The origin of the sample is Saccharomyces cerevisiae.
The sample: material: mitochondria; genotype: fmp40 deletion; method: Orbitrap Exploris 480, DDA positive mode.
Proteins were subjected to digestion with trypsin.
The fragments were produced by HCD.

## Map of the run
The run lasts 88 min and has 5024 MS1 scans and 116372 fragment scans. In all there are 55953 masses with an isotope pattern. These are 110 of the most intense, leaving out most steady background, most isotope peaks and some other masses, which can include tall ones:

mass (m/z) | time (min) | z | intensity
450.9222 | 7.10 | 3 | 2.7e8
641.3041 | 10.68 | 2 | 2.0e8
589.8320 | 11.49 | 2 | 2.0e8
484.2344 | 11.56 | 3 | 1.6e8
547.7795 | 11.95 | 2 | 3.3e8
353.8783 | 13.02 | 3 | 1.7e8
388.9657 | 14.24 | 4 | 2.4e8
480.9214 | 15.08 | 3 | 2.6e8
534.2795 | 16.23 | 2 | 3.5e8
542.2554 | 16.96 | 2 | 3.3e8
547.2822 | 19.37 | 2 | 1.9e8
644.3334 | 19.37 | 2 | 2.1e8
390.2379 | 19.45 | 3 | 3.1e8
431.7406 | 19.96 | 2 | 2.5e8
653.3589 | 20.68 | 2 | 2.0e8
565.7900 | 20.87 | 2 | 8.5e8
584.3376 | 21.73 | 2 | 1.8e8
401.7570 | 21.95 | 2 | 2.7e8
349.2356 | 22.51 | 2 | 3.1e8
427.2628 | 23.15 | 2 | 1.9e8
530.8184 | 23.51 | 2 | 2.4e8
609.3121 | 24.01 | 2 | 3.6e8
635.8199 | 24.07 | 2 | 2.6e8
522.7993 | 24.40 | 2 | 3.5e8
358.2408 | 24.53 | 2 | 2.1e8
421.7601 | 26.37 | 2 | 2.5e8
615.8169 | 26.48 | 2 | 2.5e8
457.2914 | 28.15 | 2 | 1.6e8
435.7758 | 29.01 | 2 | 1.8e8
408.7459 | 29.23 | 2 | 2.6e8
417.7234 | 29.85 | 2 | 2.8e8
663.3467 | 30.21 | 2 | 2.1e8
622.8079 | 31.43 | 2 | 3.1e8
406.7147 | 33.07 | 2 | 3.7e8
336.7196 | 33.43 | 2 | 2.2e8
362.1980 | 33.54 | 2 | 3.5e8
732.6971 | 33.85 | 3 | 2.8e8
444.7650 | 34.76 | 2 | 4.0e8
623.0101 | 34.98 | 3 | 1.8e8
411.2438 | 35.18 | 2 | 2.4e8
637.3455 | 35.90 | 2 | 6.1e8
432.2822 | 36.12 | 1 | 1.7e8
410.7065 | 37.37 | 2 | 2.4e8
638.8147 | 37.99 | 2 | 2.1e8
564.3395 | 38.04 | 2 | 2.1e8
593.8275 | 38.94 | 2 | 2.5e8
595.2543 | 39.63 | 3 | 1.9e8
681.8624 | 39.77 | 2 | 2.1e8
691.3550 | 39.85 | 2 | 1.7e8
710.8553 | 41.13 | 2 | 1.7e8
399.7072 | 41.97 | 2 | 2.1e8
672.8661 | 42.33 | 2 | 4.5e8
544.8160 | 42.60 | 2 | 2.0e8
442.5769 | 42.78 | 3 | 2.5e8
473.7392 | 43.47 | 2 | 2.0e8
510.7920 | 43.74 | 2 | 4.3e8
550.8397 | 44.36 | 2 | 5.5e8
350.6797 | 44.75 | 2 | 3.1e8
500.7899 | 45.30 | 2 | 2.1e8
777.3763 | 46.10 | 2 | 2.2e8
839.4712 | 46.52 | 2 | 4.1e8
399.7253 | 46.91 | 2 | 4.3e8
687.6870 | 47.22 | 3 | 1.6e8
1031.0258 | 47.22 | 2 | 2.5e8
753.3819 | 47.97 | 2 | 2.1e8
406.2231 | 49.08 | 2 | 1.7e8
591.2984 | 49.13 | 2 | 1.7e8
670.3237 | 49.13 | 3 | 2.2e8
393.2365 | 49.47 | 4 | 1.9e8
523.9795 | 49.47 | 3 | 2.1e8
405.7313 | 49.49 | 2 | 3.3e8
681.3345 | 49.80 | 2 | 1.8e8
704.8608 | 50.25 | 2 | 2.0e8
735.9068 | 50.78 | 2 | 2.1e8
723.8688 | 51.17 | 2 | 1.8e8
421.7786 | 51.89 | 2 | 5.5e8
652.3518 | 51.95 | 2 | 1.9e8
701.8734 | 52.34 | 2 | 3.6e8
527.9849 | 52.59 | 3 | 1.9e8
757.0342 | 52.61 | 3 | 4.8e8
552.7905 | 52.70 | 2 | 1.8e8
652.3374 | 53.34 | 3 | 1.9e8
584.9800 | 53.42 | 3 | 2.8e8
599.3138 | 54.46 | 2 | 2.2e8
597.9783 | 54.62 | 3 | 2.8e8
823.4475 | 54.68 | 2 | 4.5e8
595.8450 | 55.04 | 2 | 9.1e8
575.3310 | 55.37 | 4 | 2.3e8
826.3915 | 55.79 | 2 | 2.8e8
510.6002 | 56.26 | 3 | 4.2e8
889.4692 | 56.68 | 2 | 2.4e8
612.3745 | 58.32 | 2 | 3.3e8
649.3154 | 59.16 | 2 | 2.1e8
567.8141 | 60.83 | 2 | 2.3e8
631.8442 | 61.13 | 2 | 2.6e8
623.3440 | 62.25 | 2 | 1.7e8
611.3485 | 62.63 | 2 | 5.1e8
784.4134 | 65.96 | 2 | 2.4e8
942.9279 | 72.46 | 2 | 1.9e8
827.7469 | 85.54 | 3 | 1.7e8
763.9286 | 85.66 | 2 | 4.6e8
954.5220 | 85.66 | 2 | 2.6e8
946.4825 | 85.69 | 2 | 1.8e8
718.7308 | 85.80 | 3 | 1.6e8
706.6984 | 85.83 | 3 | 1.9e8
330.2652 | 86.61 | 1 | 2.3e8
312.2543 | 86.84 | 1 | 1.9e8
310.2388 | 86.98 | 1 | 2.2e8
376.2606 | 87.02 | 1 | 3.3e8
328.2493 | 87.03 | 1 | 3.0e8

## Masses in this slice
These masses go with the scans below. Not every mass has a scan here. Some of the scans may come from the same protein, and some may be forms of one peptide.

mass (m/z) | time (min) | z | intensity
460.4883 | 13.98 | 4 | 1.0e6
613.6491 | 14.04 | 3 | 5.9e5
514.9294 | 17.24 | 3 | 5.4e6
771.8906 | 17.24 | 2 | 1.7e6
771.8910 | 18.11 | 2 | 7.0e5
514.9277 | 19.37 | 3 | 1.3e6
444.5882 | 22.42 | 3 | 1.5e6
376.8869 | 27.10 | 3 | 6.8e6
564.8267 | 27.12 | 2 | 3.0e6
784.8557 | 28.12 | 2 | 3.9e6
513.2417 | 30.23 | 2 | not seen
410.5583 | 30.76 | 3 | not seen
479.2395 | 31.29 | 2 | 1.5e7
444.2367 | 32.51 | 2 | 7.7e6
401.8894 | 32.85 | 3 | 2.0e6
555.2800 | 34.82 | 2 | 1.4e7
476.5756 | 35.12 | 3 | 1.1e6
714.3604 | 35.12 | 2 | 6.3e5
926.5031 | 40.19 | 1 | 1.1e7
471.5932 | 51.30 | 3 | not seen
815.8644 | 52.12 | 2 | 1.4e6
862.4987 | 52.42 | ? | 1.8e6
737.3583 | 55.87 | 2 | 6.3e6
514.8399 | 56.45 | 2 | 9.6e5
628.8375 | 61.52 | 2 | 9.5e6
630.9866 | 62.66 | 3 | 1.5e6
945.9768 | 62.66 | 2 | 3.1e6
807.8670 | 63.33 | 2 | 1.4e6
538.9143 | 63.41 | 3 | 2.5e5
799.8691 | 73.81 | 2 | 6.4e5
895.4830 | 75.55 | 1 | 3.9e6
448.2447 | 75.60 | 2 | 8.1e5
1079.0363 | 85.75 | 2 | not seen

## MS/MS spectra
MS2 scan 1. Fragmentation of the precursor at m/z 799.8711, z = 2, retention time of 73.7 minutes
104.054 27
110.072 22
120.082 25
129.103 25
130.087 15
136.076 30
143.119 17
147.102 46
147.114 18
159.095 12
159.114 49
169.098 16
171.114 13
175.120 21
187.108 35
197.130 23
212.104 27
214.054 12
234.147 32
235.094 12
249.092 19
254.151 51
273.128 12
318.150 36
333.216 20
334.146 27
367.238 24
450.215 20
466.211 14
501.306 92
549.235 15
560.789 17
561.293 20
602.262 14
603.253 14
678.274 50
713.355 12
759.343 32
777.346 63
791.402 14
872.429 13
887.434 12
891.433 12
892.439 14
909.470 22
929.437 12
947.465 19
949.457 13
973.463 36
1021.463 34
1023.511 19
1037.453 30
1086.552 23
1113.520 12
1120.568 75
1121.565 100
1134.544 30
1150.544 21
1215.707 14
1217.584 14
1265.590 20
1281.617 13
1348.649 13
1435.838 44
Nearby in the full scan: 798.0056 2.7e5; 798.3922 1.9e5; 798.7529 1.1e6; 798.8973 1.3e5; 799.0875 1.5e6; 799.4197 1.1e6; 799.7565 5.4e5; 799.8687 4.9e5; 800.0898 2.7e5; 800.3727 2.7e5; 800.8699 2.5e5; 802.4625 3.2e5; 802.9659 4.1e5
Fragment matches: 175.120 [y(1)], 450.215 [y(4)], 791.402 [y(7)], 1021.463 [y(9)], 1134.544 [y(10)], 1265.590 [y(11)], 187.108 [b(2)], 334.146 [b(3)], 169.098 [b(2)-H2O], 159.114 [a(2)], 104.054 [immonium M]
Interpretation: SVM(ox)MIDDLLDSGMR, 0.85; alternatively SVMM(ox)IDDLLDSGMR, 0.15
These differ only in where the modification sits.

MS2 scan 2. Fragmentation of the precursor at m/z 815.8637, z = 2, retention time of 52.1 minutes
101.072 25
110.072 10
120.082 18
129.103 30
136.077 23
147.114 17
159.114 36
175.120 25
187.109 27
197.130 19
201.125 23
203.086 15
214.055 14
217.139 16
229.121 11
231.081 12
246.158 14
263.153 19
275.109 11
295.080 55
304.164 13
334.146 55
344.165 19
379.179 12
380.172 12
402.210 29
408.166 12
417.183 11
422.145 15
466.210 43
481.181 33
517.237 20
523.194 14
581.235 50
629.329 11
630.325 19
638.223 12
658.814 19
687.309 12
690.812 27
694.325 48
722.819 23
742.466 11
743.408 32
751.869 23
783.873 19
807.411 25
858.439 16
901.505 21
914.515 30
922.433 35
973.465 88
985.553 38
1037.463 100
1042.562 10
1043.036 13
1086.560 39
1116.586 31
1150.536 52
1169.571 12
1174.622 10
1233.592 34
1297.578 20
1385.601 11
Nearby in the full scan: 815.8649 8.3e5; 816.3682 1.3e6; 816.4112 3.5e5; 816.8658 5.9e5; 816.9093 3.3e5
Fragment matches: 175.120 [y(1)], 379.179 [y(3)], 466.210 [y(4)], 581.235 [y(5)], 694.325 [y(6)], 807.411 [y(7)], 922.433 [y(8)], 1037.463 [y(9)], 1150.536 [y(10)], 722.819 [y(12)++], 187.109 [b(2)], 481.181 [b(4)], 402.210 [y(4)-CH4SO], 517.237 [y(5)-CH4SO], 630.325 [y(6)-CH4SO], 743.408 [y(7)-CH4SO], 858.439 [y(8)-CH4SO], 973.465 [y(9)-CH4SO], 690.812 [y(12)-CH4SO++], 159.114 [a(2)], 408.166 [internal MM(diox)I], 523.194 [internal MM(diox)ID]
Interpretation: SVMM(diox)IDDLLDSGM(ox)R, 0.80; alternatively SVM(diox)MIDDLLDSGM(ox)R, 0.05
These differ only in where the modification sits.

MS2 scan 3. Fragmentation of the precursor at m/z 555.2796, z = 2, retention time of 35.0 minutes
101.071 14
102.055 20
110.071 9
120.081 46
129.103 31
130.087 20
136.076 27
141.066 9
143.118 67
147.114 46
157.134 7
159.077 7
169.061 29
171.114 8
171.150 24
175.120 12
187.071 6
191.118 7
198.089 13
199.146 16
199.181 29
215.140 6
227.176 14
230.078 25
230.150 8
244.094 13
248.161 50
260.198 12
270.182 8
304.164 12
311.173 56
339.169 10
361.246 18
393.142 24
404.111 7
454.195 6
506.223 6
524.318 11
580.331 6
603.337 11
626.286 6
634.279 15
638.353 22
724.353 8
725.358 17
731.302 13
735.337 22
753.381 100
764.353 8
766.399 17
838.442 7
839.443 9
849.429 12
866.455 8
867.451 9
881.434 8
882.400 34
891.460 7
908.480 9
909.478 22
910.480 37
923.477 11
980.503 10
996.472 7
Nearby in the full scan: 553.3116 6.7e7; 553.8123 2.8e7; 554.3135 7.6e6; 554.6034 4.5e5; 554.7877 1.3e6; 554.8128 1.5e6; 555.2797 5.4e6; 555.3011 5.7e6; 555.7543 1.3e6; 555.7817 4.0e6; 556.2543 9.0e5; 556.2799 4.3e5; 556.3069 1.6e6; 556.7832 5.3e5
Fragment matches: 147.114 [y(1)], 248.161 [y(2)], 361.246 [y(3)], 638.353 [y(5)], 753.381 [y(6)], 923.477 [y(8)], 980.503 [y(9)], 187.071 [b(2)], 244.094 [b(3)], 129.103 [y(1)-H2O], 130.087 [y(1)-NH3], 230.150 [y(2)-H2O], 169.061 [b(2)-H2O], 339.169 [b(4)-H2O], 454.195 [b(5)-H2O], 731.302 [b(7)-H2O], 102.055 [a(1)], 159.077 [a(2)], 393.142 [internal DNY], 506.223 [internal IDNY], 136.076 [immonium Y]
Interpretation: EGGIDNYLTK, 0.99

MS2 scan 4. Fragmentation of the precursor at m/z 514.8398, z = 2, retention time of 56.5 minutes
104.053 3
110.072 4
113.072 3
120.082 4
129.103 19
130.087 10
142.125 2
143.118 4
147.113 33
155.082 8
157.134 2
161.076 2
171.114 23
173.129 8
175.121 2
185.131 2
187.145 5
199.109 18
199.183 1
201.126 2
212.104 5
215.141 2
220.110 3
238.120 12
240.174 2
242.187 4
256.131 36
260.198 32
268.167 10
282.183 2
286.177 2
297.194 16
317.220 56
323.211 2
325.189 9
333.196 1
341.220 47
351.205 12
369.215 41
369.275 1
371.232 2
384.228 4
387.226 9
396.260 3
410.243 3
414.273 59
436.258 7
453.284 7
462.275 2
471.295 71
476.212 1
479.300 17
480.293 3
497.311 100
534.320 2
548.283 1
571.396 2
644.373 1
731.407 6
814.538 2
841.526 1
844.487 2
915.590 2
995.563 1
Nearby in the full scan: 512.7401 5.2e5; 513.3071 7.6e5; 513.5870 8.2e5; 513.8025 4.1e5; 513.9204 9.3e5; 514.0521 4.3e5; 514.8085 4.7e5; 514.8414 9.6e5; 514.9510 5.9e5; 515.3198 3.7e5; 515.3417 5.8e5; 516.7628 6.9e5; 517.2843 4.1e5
Fragment matches: 147.113 [y(1)], 814.538 [y(8)], 915.590 [y(9)], 215.141 [b(2)], 129.103 [y(1)-H2O], 130.087 [y(1)-NH3], 201.126 [y(2)-NH3], 187.145 [a(2)]
Interpretation: ITSGLLILAK, 0.45

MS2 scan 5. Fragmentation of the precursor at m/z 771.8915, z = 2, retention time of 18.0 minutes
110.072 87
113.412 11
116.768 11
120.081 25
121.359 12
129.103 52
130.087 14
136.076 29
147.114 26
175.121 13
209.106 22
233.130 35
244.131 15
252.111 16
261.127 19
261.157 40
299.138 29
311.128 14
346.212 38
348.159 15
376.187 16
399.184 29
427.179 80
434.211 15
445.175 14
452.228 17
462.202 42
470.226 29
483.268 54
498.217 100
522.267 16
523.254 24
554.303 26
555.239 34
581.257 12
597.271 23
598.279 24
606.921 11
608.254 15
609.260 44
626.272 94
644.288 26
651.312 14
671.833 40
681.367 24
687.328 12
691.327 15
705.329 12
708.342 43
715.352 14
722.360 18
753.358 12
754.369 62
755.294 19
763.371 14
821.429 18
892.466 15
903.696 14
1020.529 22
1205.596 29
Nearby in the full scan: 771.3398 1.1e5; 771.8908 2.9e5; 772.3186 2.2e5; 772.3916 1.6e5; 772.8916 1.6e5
Fragment matches: 147.114 [y(1)], 261.157 [y(2)], 376.187 [y(3)], 523.254 [y(4)], 651.312 [y(5)], 722.360 [y(6)], 1205.596 [y(10)], 671.833 [y(11)++], 715.352 [y(12)++], 452.228 [b(4)], 708.342 [b(6)], 821.429 [b(7)], 892.466 [b(8)], 1020.529 [b(9)], 129.103 [y(1)-H2O], 130.087 [y(1)-NH3], 244.131 [y(2)-NH3], 705.329 [y(6)-NH3], 434.211 [b(4)-H2O], 691.327 [b(6)-NH3], 763.371 [prec-NH3++], 462.202 [internal AQFN(deam)], 110.072 [immonium H], 120.081 [immonium F]
Interpretation: LSHNQQLAQFN(deam)NK, 0.95

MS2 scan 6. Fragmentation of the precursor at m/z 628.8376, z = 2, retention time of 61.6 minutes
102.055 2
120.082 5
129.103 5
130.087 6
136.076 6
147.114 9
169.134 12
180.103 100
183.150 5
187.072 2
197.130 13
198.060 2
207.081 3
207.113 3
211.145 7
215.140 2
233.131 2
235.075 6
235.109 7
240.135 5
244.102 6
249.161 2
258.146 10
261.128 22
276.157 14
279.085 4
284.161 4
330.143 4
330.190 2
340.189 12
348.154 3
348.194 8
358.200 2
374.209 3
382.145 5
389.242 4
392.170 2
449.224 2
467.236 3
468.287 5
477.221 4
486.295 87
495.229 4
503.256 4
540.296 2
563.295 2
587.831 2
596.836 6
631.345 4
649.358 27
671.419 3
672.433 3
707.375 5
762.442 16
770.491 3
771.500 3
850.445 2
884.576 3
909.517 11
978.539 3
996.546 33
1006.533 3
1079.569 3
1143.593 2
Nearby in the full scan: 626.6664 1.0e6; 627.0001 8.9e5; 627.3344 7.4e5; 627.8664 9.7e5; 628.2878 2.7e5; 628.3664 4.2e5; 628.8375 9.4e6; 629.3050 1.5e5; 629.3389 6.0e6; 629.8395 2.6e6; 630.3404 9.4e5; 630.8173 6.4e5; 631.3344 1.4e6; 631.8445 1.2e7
Fragment matches: 147.114 [y(1)], 276.157 [y(2)], 389.242 [y(3)], 486.295 [y(4)], 649.358 [y(5)], 762.442 [y(6)], 909.517 [y(7)], 996.546 [y(8)], 261.128 [b(2)], 495.229 [b(4)], 129.103 [y(1)-H2O], 130.087 [y(1)-NH3], 258.146 [y(2)-H2O], 468.287 [y(4)-H2O], 631.345 [y(5)-H2O], 978.539 [y(8)-H2O], 563.295 [y(9)-H2O++], 197.130 [b(2)-CH4SO], 284.161 [b(3)-CH4SO], 477.221 [b(4)-H2O], 707.375 [b(6)-CH4SO], 233.131 [a(2)], 467.236 [a(4)], 596.836 [prec-CH4SO++], 183.150 [internal PL-CO], 207.081 [internal M(ox)S-CO], 207.113 [internal SF-CO], 211.145 [internal PL], 235.075 [internal M(ox)S], 235.109 [internal SF], 340.189 [internal PLE], 348.194 [internal SFL], 374.209 [internal LYP], 382.145 [internal M(ox)SF], 503.256 [internal YPLE], 102.055 [immonium E], 120.082 [immonium F], 136.076 [immonium Y]
Interpretation: LM(ox)SFLYPLEK, 0.99

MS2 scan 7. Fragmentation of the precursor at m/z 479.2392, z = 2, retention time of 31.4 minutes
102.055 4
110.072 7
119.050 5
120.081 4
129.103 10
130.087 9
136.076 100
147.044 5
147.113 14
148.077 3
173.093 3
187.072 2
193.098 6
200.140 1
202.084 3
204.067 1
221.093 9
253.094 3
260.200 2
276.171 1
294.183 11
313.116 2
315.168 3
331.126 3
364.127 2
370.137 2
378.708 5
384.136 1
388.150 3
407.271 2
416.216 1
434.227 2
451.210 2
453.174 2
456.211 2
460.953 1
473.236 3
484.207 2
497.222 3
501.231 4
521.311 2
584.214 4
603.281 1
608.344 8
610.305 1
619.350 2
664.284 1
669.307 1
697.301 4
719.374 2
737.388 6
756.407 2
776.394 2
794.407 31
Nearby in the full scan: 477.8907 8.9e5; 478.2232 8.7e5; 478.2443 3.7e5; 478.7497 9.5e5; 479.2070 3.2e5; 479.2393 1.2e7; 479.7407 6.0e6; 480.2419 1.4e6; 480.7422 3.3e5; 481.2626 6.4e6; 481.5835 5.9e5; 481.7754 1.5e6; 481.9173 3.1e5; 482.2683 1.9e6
Fragment matches: 147.113 [y(1)], 294.183 [y(2)], 407.271 [y(3)], 521.311 [y(4)], 608.344 [y(5)], 737.388 [y(6)], 794.407 [y(7)], 221.093 [b(2)], 129.103 [y(1)-H2O], 130.087 [y(1)-NH3], 276.171 [y(2)-H2O], 719.374 [y(6)-H2O], 776.394 [y(7)-H2O], 193.098 [a(2)], 187.072 [internal GE], 202.084 [internal SN], 313.116 [internal ESN-H2O], 315.168 [internal SNI], 331.126 [internal ESN], 388.150 [internal GESN], 102.055 [immonium E], 120.081 [immonium F], 136.076 [immonium Y]
Interpretation: YGESNIFK, 0.99

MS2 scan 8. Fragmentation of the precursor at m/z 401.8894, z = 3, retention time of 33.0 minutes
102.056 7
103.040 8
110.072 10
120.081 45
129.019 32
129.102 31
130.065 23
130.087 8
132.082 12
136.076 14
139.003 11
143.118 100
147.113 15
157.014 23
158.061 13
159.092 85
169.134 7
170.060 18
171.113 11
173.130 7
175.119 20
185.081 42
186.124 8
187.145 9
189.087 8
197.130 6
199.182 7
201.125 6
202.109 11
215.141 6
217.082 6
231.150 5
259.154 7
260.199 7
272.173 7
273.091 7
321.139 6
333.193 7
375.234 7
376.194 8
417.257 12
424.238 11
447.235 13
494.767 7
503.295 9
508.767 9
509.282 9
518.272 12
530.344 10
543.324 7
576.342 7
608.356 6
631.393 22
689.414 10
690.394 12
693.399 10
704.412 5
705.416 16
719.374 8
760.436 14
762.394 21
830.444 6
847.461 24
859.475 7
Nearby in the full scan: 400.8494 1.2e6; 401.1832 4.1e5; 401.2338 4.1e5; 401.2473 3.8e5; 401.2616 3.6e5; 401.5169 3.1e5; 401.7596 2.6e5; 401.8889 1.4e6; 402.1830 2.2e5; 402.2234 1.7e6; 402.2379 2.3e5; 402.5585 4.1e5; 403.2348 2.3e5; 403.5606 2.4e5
Fragment matches: 147.113 [y(1)], 417.257 [y(3)], 530.344 [y(4)], 631.393 [y(5)], 760.436 [y(6)], 847.461 [y(7)], 424.238 [y(7)++], 171.113 [b(2)], 129.102 [y(1)-H2O], 130.087 [y(1)-NH3], 830.444 [y(7)-NH3], 508.767 [y(8)-NH3++], 143.118 [a(2)], 102.056 [immonium E], 159.092 [immonium W]
Interpretation: GLWSETLNRK, 0.99

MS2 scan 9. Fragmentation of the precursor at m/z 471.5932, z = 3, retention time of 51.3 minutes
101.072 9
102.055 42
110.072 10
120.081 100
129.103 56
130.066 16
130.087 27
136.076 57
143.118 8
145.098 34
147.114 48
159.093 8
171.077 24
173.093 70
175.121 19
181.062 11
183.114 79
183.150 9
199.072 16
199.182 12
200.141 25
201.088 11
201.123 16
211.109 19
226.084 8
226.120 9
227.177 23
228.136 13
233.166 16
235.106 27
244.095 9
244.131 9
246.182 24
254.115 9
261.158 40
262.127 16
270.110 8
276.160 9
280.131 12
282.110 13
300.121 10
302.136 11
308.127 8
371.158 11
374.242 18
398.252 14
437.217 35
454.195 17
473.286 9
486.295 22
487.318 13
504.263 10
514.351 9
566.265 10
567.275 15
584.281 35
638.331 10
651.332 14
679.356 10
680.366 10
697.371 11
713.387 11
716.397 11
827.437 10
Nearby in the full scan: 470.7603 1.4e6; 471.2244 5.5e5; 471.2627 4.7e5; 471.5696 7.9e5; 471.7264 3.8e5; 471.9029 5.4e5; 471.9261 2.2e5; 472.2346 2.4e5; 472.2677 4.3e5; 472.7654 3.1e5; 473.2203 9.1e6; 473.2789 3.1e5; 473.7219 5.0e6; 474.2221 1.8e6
Relative to scan 6, the neutral mass is about 156.10 Da heavier. The peaks in common include scan 6's y(1), y(2) and y(4). Shifted by that mass: that scan's b(4) to 651.332 (b(5) here).
Fragment matches: 147.114 [y(1)], 276.160 [y(2)], 486.295 [y(4)], 504.263 [b(4)], 651.332 [b(5)], 129.103 [y(1)-H2O], 130.087 [y(1)-NH3], 102.055 [immonium E], 120.081 [immonium F], 136.076 [immonium Y]
Interpretation: RLM(ox)SFLYPLEK, 0.60

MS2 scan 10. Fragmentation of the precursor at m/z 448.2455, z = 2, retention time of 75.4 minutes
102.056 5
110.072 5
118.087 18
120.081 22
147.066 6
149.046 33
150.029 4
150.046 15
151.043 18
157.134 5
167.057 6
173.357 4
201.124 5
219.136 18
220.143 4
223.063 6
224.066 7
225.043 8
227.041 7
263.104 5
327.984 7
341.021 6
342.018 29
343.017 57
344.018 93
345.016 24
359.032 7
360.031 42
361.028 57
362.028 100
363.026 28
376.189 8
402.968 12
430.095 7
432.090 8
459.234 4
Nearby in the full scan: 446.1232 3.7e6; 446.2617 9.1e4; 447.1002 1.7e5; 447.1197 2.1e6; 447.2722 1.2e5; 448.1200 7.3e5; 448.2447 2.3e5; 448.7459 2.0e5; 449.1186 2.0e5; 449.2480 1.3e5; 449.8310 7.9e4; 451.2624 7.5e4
Fragment matches: 118.087 [y(1)], 219.136 [y(2)], 263.104 [b(2)], 376.189 [b(3)], 201.124 [y(2)-H2O], 120.081 [immonium F]
Interpretation: FDLSTITV, 0.90

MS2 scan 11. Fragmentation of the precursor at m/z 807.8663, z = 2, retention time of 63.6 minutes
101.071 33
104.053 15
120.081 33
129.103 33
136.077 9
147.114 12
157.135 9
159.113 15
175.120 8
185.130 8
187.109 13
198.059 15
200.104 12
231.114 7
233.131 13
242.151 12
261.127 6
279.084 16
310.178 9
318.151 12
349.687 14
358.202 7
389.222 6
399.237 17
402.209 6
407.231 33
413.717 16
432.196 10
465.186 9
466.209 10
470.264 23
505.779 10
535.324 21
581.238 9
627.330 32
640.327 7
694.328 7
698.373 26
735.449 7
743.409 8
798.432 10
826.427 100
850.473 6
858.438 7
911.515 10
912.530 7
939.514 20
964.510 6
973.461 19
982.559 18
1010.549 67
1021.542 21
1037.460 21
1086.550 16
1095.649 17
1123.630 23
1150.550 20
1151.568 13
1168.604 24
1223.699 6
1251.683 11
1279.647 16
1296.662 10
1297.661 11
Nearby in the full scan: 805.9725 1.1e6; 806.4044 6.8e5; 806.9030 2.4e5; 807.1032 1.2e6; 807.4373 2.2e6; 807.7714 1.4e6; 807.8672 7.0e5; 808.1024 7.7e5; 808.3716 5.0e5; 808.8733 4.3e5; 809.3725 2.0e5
Compared with scan 1, this peptide measures about 15.99 Da heavier. Shared peaks include scan 1's b(2) and y(1). Moved by the same mass: scan 1's y(4) to 466.209, y(9) to 1037.460, y(10) to 1150.550.
Fragment matches: 175.120 [y(1)], 466.209 [y(4)], 581.238 [y(5)], 694.328 [y(6)], 1037.460 [y(9)], 1150.550 [y(10)], 187.109 [b(2)], 318.151 [b(3)], 465.186 [b(4)], 743.409 [y(7)-CH4SO], 858.438 [y(8)-CH4SO], 973.461 [y(9)-CH4SO], 1086.550 [y(10)-CH4SO], 159.113 [a(2)], 104.053 [immonium M]
Interpretation: SVMM(ox)IDDLLDSGM(ox)R, 0.90
Probably mixed in: RLEPMAQLAIQFGNDSIKPYK, charge 3, m/z 807.10; its peaks: 147.114 [y(1)], 310.178 [y(2)], 399.237 [b(3)], 407.231 [y(3)], 535.324 [y(4)], 627.330 [b(5)], 698.373 [b(6)], 735.449 [y(6)], 826.427 [b(7)], 850.473 [y(7)], 939.514 [b(8)], 1010.549 [b(9)], 1021.542 [y(9)], 1123.630 [b(10)], 1168.604 [y(10)], 1296.662 [y(11)]

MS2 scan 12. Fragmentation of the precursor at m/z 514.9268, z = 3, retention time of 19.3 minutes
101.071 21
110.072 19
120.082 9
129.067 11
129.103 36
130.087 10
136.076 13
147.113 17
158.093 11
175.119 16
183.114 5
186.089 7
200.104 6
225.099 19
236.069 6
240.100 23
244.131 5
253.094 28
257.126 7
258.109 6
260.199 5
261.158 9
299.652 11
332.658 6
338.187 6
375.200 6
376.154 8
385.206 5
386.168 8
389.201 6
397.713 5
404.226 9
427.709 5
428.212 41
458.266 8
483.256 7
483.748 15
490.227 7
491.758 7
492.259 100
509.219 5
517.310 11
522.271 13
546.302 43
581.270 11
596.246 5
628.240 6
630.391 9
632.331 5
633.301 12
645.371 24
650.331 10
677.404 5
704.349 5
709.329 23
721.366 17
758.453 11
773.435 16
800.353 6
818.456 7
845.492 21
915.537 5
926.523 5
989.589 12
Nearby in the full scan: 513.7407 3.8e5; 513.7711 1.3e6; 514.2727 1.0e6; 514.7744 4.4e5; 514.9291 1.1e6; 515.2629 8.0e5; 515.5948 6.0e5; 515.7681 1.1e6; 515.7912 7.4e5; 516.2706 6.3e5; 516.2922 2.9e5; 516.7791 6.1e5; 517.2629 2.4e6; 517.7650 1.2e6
Fragment matches: 147.113 [y(1)], 261.158 [y(2)], 375.200 [y(3)], 522.271 [y(4)], 650.331 [y(5)], 721.366 [y(6)], 338.187 [b(3)], 581.270 [b(5)], 709.329 [b(6)], 129.103 [y(1)-H2O], 130.087 [y(1)-NH3], 244.131 [y(2)-NH3], 633.301 [y(5)-NH3], 183.114 [b(2)-H2O], 101.071 [immonium Q], 110.072 [immonium H], 120.082 [immonium F]
Interpretation: LSHN(deam)QQLAQFNNK, 0.85; alternatively LSHNQ(deam)QLAQFNNK, 0.10
These differ only in where the modification sits.

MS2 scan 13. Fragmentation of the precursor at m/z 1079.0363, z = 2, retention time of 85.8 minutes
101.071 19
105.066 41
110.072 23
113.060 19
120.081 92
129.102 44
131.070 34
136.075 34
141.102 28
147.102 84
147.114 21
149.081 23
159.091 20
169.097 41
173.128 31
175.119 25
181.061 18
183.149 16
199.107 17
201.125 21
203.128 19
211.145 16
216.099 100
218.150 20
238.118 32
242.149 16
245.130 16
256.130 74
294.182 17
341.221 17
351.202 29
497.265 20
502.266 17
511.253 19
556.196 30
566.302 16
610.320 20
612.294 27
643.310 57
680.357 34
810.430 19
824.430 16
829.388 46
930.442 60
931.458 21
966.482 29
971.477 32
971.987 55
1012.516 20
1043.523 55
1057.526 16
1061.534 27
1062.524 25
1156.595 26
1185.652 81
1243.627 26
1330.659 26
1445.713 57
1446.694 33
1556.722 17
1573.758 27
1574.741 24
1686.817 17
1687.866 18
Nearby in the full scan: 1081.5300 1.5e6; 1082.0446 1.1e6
Fragment matches: 147.114 [y(1)], 294.182 [y(2)], 643.310 [y(5)], 829.388 [y(6)], 930.442 [y(7)], 1043.523 [y(8)], 1156.595 [y(9)], 1243.627 [y(10)], 1330.659 [y(11)], 1445.713 [y(12)], 1573.758 [y(13)], 1686.817 [y(14)], 971.477 [y(17)++], 216.099 [b(2)], 129.102 [y(1)-H2O], 1556.722 [y(13)-NH3], 566.302 [b(6)-H2O], 238.118 [internal PAS-H2O], 256.130 [internal PAS], 101.071 [immonium Q], 120.081 [immonium F], 159.091 [immonium W], 971.987 [y(17)++ iso1]
Interpretation: SQPASLQDSSILTWSDFFK, 0.99

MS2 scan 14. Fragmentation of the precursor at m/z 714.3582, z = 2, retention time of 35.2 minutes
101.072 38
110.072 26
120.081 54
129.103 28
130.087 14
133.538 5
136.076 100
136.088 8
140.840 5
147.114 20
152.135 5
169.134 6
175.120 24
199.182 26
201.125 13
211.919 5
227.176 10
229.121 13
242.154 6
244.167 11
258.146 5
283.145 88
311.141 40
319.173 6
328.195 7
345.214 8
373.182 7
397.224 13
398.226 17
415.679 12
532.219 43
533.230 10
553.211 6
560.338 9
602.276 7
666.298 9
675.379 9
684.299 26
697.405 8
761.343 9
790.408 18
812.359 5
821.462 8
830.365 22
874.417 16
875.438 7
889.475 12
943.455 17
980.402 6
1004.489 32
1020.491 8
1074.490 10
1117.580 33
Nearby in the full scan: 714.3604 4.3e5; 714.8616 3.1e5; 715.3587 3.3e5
Fragment matches: 147.114 [y(1)], 244.167 [y(2)], 345.214 [y(3)], 560.338 [y(5)], 675.379 [y(6)], 790.408 [y(7)], 889.475 [y(8)], 1004.489 [y(9)], 1117.580 [y(10)], 311.141 [b(2)], 129.103 [y(1)-H2O], 130.087 [y(1)-NH3], 328.195 [y(3)-NH3], 283.145 [a(2)], 201.125 [internal LD-CO], 229.121 [internal LD], 120.081 [immonium F], 136.076 [immonium Y]
Interpretation: YFLDVDDSKTPK, 0.99

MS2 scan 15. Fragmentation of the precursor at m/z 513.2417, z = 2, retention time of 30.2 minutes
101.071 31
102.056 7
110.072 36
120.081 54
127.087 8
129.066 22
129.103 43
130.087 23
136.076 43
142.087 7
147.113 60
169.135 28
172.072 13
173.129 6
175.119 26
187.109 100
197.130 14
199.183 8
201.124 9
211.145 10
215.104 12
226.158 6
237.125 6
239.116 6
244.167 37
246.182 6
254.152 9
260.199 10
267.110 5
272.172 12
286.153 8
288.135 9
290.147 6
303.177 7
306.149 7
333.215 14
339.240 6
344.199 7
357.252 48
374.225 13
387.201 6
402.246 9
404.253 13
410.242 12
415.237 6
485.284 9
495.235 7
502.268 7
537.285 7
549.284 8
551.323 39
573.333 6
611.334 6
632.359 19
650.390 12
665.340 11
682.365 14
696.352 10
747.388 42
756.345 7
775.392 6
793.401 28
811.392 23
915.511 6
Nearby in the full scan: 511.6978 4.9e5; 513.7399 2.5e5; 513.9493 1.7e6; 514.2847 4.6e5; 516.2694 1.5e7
Fragment matches: 175.119 [y(1)], 303.177 [y(2)], 402.246 [y(3)], 549.284 [y(4)], 696.352 [y(5)], 215.104 [b(2)], 286.153 [y(2)-NH3], 485.284 [y(4)-CH4SO], 187.109 [a(2)], 101.071 [immonium Q], 120.081 [immonium F]
Interpretation: DVDFM(ox)VQR, 0.99
Probably mixed in: AGQTHLGQPVFASVK, charge 3, m/z 513.95; its peaks: 129.066 [b(2)], 147.113 [y(1)], 246.182 [y(2)], 333.215 [y(3)], 404.253 [y(4)], 495.235 [b(5)], 551.323 [y(5)], 650.390 [y(6)], 665.340 [b(7)], 793.401 [b(8)]

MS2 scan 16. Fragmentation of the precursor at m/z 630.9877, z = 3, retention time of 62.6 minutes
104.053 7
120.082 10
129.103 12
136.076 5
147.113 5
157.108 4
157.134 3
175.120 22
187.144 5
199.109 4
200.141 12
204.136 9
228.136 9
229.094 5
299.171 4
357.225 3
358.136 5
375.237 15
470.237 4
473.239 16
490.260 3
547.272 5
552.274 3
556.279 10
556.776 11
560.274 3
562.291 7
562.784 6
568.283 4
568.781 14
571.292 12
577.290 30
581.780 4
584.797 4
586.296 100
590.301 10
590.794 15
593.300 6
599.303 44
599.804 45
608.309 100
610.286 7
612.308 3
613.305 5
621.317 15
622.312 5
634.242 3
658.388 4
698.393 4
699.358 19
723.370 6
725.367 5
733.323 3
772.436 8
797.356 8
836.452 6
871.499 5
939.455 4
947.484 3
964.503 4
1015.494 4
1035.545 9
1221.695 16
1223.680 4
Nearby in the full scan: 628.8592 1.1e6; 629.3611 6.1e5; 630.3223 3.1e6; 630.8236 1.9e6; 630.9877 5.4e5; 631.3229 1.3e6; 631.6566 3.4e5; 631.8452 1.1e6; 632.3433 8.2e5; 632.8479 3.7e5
Fragment matches: 147.113 [y(1)], 204.136 [y(2)], 658.388 [y(6)], 772.436 [y(7)], 871.499 [y(8)], 229.094 [b(2)], 358.136 [b(3)], 634.242 [b(5)], 733.323 [b(6)], 129.103 [y(1)-H2O], 104.053 [immonium M], 120.082 [immonium F]
Interpretation: NNEFEVMGVVNNQLVGK, 0.90
Probably mixed in: NLAQLLGYENK, charge 2, m/z 631.84; its peaks: 228.136 [b(2)], 299.171 [b(3)], 610.286 [y(5)], 723.370 [y(6)], 836.452 [y(7)], 1035.545 [y(9)]

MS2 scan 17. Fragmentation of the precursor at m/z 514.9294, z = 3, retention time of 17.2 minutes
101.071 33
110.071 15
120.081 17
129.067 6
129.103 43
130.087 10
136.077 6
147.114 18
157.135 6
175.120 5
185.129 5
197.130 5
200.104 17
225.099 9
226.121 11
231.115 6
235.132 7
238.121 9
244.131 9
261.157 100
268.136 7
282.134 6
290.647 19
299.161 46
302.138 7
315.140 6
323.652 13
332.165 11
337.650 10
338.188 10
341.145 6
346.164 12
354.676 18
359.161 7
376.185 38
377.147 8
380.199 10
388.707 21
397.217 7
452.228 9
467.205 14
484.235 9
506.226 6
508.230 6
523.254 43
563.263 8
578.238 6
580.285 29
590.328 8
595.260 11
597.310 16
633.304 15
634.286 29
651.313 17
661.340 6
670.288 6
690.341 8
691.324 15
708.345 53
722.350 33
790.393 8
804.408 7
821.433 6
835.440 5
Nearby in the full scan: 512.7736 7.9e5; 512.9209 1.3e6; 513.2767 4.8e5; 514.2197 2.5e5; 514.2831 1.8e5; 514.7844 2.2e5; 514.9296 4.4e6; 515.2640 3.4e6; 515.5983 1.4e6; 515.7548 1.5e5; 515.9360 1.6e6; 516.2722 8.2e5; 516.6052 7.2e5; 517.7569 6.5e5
Same neutral mass as scan 5, at another charge. Recurring here: that scan's b(6), b(7), y(1), y(2), y(3), y(4), y(5) and y(6).
Fragment matches: 147.114 [y(1)], 261.157 [y(2)], 376.185 [y(3)], 523.254 [y(4)], 651.313 [y(5)], 722.350 [y(6)], 835.440 [y(7)], 338.188 [b(3)], 452.228 [b(4)], 580.285 [b(5)], 290.647 [b(5)++], 708.345 [b(6)], 354.676 [b(6)++], 821.433 [b(7)], 129.103 [y(1)-H2O], 130.087 [y(1)-NH3], 244.131 [y(2)-NH3], 359.161 [y(3)-NH3], 506.226 [y(4)-NH3], 634.286 [y(5)-NH3], 563.263 [b(5)-NH3], 282.134 [b(5)-NH3++], 690.341 [b(6)-H2O], 691.324 [b(6)-NH3], 346.164 [b(6)-NH3++], 804.408 [b(7)-NH3], 633.304 [b(11)-NH3++], 157.135 [internal LA-CO], 185.129 [internal LA], 200.104 [internal AQ], 225.099 [internal SH], 377.147 [internal FN(deam)N], 467.205 [internal SHNQ], 508.230 [internal HNQQ], 101.071 [immonium Q], 110.071 [immonium H], 120.081 [immonium F]
Interpretation: LSHNQQLAQFN(deam)NK, 0.90; alternatively LSHNQQLAQFNN(deam)K, 0.05
These differ only in where the modification sits.

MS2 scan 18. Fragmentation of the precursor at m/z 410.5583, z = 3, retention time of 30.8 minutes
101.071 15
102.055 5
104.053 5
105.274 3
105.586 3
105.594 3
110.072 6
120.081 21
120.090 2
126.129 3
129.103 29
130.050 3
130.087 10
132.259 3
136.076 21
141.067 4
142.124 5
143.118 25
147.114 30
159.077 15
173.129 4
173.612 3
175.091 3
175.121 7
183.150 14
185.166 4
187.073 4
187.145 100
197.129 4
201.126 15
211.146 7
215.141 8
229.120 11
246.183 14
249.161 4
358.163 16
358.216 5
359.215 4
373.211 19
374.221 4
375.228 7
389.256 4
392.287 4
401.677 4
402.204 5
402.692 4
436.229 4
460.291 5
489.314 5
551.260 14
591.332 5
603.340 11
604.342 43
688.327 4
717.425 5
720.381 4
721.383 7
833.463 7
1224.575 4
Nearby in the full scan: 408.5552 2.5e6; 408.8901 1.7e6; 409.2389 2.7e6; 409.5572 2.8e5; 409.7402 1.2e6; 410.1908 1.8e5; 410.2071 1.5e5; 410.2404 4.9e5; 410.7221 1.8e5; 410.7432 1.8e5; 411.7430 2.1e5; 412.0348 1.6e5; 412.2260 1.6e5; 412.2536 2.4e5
Fragment matches: 147.114 [y(1)], 389.256 [y(4)], 460.291 [y(5)], 591.332 [y(6)], 720.381 [y(7)], 833.463 [y(8)], 187.073 [b(2)], 129.103 [y(1)-H2O], 130.087 [y(1)-NH3], 159.077 [a(2)], 102.055 [immonium E], 104.053 [immonium M]
Interpretation: DAPIIEMAGGKK, 0.90

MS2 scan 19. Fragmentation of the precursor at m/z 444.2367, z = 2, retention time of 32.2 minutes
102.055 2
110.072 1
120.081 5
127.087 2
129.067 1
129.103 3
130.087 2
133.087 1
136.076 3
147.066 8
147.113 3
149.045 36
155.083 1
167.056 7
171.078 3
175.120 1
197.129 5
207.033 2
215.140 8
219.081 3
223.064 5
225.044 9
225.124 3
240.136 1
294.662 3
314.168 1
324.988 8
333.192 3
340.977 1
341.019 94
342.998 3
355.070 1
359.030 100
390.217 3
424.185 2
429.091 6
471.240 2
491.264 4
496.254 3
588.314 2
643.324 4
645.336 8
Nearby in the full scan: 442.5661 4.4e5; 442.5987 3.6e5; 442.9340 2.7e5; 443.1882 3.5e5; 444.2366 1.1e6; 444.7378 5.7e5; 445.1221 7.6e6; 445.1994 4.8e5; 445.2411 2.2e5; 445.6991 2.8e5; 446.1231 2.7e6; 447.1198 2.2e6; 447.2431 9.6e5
Fragment matches: 147.113 [y(1)], 333.192 [y(2)], 390.217 [y(3)], 491.264 [y(4)], 588.314 [y(5)], 294.662 [y(5)++], 645.336 [y(6)], 129.103 [y(1)-H2O], 130.087 [y(1)-NH3], 314.168 [y(6)-H2O++], 225.124 [b(2)-H2O], 102.055 [a(1)], 215.140 [a(2)]
Interpretation: ELGPTGWK, 0.90

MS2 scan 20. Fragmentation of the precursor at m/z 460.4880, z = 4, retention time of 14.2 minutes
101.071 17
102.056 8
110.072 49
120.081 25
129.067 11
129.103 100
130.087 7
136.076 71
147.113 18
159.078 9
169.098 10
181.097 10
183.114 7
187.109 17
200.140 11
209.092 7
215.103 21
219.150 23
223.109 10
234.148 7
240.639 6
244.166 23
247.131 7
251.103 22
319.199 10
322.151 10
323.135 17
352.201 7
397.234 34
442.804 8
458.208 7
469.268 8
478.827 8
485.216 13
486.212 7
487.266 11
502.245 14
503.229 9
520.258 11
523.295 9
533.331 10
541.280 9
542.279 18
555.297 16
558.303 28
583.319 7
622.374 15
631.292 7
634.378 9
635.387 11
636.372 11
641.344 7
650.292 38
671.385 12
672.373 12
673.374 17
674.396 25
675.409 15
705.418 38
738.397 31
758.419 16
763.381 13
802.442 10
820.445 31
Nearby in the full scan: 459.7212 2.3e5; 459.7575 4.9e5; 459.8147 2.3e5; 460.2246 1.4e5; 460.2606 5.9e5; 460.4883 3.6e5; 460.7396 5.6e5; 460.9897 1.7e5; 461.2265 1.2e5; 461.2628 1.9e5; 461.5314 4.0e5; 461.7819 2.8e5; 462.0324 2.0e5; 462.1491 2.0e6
Fragment matches: 147.113 [y(1)], 244.166 [y(2)], 641.344 [y(5)], 738.397 [y(6)], 469.268 [y(8)++], 555.297 [y(10)++], 503.229 [b(4)], 631.292 [b(5)], 129.103 [y(1)-H2O], 130.087 [y(1)-NH3], 674.396 [y(6)-CH4SO], 523.295 [y(10)-CH4SO++], 209.092 [b(2)-NH3], 322.151 [b(3)-H2O], 323.135 [b(3)-NH3], 485.216 [b(4)-H2O], 101.071 [a(1)], 110.072 [immonium H], 136.076 [immonium Y]
Interpretation: QPNYQVGDAKPLHM(ox)PK, 0.99
Probably mixed in: VDATTITAK, charge 2, m/z 460.26; its peaks: 215.103 [b(2)], 319.199 [y(3)], 533.331 [y(5)], 634.378 [y(6)], 705.418 [y(7)], 820.445 [y(8)]

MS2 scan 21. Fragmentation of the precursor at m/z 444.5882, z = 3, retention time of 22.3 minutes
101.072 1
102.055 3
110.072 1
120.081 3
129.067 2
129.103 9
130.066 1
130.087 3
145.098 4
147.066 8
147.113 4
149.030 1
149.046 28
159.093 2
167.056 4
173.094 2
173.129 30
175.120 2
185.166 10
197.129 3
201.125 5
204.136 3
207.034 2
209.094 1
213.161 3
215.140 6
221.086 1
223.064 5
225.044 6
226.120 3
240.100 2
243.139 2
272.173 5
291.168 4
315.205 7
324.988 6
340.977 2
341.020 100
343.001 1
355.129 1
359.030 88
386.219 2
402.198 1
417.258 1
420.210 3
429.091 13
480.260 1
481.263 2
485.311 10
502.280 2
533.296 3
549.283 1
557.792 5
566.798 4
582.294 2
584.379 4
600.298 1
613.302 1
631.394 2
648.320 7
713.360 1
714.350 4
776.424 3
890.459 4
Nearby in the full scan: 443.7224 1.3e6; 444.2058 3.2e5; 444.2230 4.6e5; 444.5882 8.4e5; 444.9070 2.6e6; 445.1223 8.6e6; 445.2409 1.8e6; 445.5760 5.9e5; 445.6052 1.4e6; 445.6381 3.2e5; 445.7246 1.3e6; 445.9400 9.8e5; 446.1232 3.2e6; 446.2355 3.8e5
Against scan 8, the neutral mass is about 128.10 Da heavier. Shared peaks include that scan's y(1), y(3) and y(5).
Fragment matches: 147.113 [y(1)], 417.258 [y(3)], 631.394 [y(5)], 129.103 [y(1)-H2O], 130.087 [y(1)-NH3], 102.055 [immonium E], 159.093 [immonium W]
Interpretation: KGLWSETLNRK, 0.55
Probably mixed in: SLEINKDIESGK, charge 3, m/z 444.91; its peaks: 201.125 [b(2)], 204.136 [y(2)], 291.168 [y(3)], 420.210 [y(4)], 533.296 [y(5)], 648.320 [y(6)], 890.459 [y(8)]

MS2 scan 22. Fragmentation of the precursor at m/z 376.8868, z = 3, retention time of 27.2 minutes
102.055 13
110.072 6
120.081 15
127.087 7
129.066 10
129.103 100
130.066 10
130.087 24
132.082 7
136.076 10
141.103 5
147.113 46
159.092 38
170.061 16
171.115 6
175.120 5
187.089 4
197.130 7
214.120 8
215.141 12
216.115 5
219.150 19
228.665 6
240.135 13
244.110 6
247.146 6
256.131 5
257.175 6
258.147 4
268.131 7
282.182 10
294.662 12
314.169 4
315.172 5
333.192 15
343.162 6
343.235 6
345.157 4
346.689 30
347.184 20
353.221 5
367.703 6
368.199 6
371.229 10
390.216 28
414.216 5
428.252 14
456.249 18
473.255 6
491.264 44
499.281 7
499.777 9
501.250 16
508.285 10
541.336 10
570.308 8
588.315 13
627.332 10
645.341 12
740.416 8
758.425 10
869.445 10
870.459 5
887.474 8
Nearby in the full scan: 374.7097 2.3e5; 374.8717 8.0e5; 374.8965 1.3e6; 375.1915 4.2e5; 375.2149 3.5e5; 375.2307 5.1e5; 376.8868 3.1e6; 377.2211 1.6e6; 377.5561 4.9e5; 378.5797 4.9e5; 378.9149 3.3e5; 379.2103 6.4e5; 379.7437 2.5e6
Relative to scan 19, this peptide measures about 241.18 Da heavier. Recurring here: that scan's y(1), y(2), y(3), y(4), y(5), y(5)++ and y(6).
Fragment matches: 147.113 [y(1)], 333.192 [y(2)], 390.216 [y(3)], 491.264 [y(4)], 588.315 [y(5)], 294.662 [y(5)++], 645.341 [y(6)], 758.425 [y(7)], 887.474 [y(8)], 508.285 [y(9)++], 371.229 [b(3)], 541.336 [b(5)], 129.103 [y(1)-H2O], 130.087 [y(1)-NH3], 473.255 [y(4)-H2O], 570.308 [y(5)-H2O], 627.332 [y(6)-H2O], 314.169 [y(6)-H2O++], 740.416 [y(7)-H2O], 869.445 [y(8)-H2O], 499.281 [y(9)-H2O++], 499.777 [y(9)-NH3++], 353.221 [b(3)-H2O], 343.235 [a(3)], 171.115 [internal LG], 216.115 [internal GW-CO], 240.135 [internal KE-H2O], 244.110 [internal GW], 256.131 [internal GPT], 258.147 [internal KE], 345.157 [internal TGW], 428.252 [internal KELG], 102.055 [immonium E], 159.092 [immonium W]
Interpretation: IKELGPTGWK, 0.99

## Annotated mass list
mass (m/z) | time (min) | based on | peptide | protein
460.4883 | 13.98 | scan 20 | QPNYQVGDAKPLHM(ox)PK | MRPL24
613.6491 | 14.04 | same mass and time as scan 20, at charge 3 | QPNYQVGDAKPLHM(ox)PK | MRPL24
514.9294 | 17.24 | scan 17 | LSHNQQLAQFN(deam)NK (site uncertain) | PAM17
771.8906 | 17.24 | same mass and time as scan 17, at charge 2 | LSHNQQLAQFN(deam)NK (site uncertain) | PAM17
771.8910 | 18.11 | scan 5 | LSHNQQLAQFN(deam)NK | PAM17
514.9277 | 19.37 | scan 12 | LSHN(deam)QQLAQFNNK (site uncertain) | PAM17
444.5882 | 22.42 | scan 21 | KGLWSETLNRK (uncertain) | MRPL24, if the peptide is right
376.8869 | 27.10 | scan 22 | IKELGPTGWK | MRPL24
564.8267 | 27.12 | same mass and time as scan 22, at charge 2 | IKELGPTGWK | MRPL24
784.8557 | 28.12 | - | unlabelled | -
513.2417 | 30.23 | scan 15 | DVDFM(ox)VQR | AAT1
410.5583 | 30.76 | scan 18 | DAPIIEMAGGKK | MRPL24
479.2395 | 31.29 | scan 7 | YGESNIFK | MRPL24
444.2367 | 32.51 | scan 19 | ELGPTGWK | MRPL24
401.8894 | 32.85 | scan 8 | GLWSETLNRK | MRPL24
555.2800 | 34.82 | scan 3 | EGGIDNYLTK | MRPL24
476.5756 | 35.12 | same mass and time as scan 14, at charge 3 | YFLDVDDSKTPK | AIM18
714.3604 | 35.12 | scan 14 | YFLDVDDSKTPK | AIM18
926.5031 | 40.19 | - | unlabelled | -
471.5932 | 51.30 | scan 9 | RLM(ox)SFLYPLEK (uncertain) | MRPL24, if the peptide is right
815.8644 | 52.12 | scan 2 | SVMM(diox)IDDLLDSGM(ox)R (site uncertain) | AIM18
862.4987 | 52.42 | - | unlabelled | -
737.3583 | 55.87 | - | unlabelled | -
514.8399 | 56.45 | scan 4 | ITSGLLILAK (only a guess) | PUS6, if the peptide is right
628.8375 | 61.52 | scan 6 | LM(ox)SFLYPLEK | MRPL24
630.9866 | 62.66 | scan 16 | NNEFEVMGVVNNQLVGK | AIM18
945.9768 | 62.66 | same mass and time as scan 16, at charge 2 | NNEFEVMGVVNNQLVGK | AIM18
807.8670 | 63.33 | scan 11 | SVMM(ox)IDDLLDSGM(ox)R | AIM18
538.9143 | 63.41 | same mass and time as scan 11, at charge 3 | SVMM(ox)IDDLLDSGM(ox)R | AIM18
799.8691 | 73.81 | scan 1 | SVM(ox)MIDDLLDSGMR (site uncertain) | AIM18
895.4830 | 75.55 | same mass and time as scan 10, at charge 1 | FDLSTITV | MRPL24
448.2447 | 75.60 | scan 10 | FDLSTITV | MRPL24
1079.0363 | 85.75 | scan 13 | SQPASLQDSSILTWSDFFK | PAM17

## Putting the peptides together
- Scans 1, 2, 11, 14 and 16: 3 peptides of Altered inheritance of mitochondria protein 18, mitochondrial (AIM18, P38884). These scans cover residues 159-170, 184-197 and 276-292 of its 321 residues.
- Scans 3, 6, 7, 8, 10, 18, 19, 20 and 22: 9 peptides of Large ribosomal subunit protein bL28m (MRPL24, P36525). These scans cover residues 35-50, 60-67, 104-113, 129-138, 144-153, 172-183, 206-215 and 251-258 of its 258 residues. Scans 9 and 21 may belong here too.
- Scans 5, 12, 13 and 17: 2 peptides of Presequence translocated-associated motor subunit PAM17, mitochondrial (PAM17, P36147). These scans cover residues 38-56 and 129-141 of its 197 residues.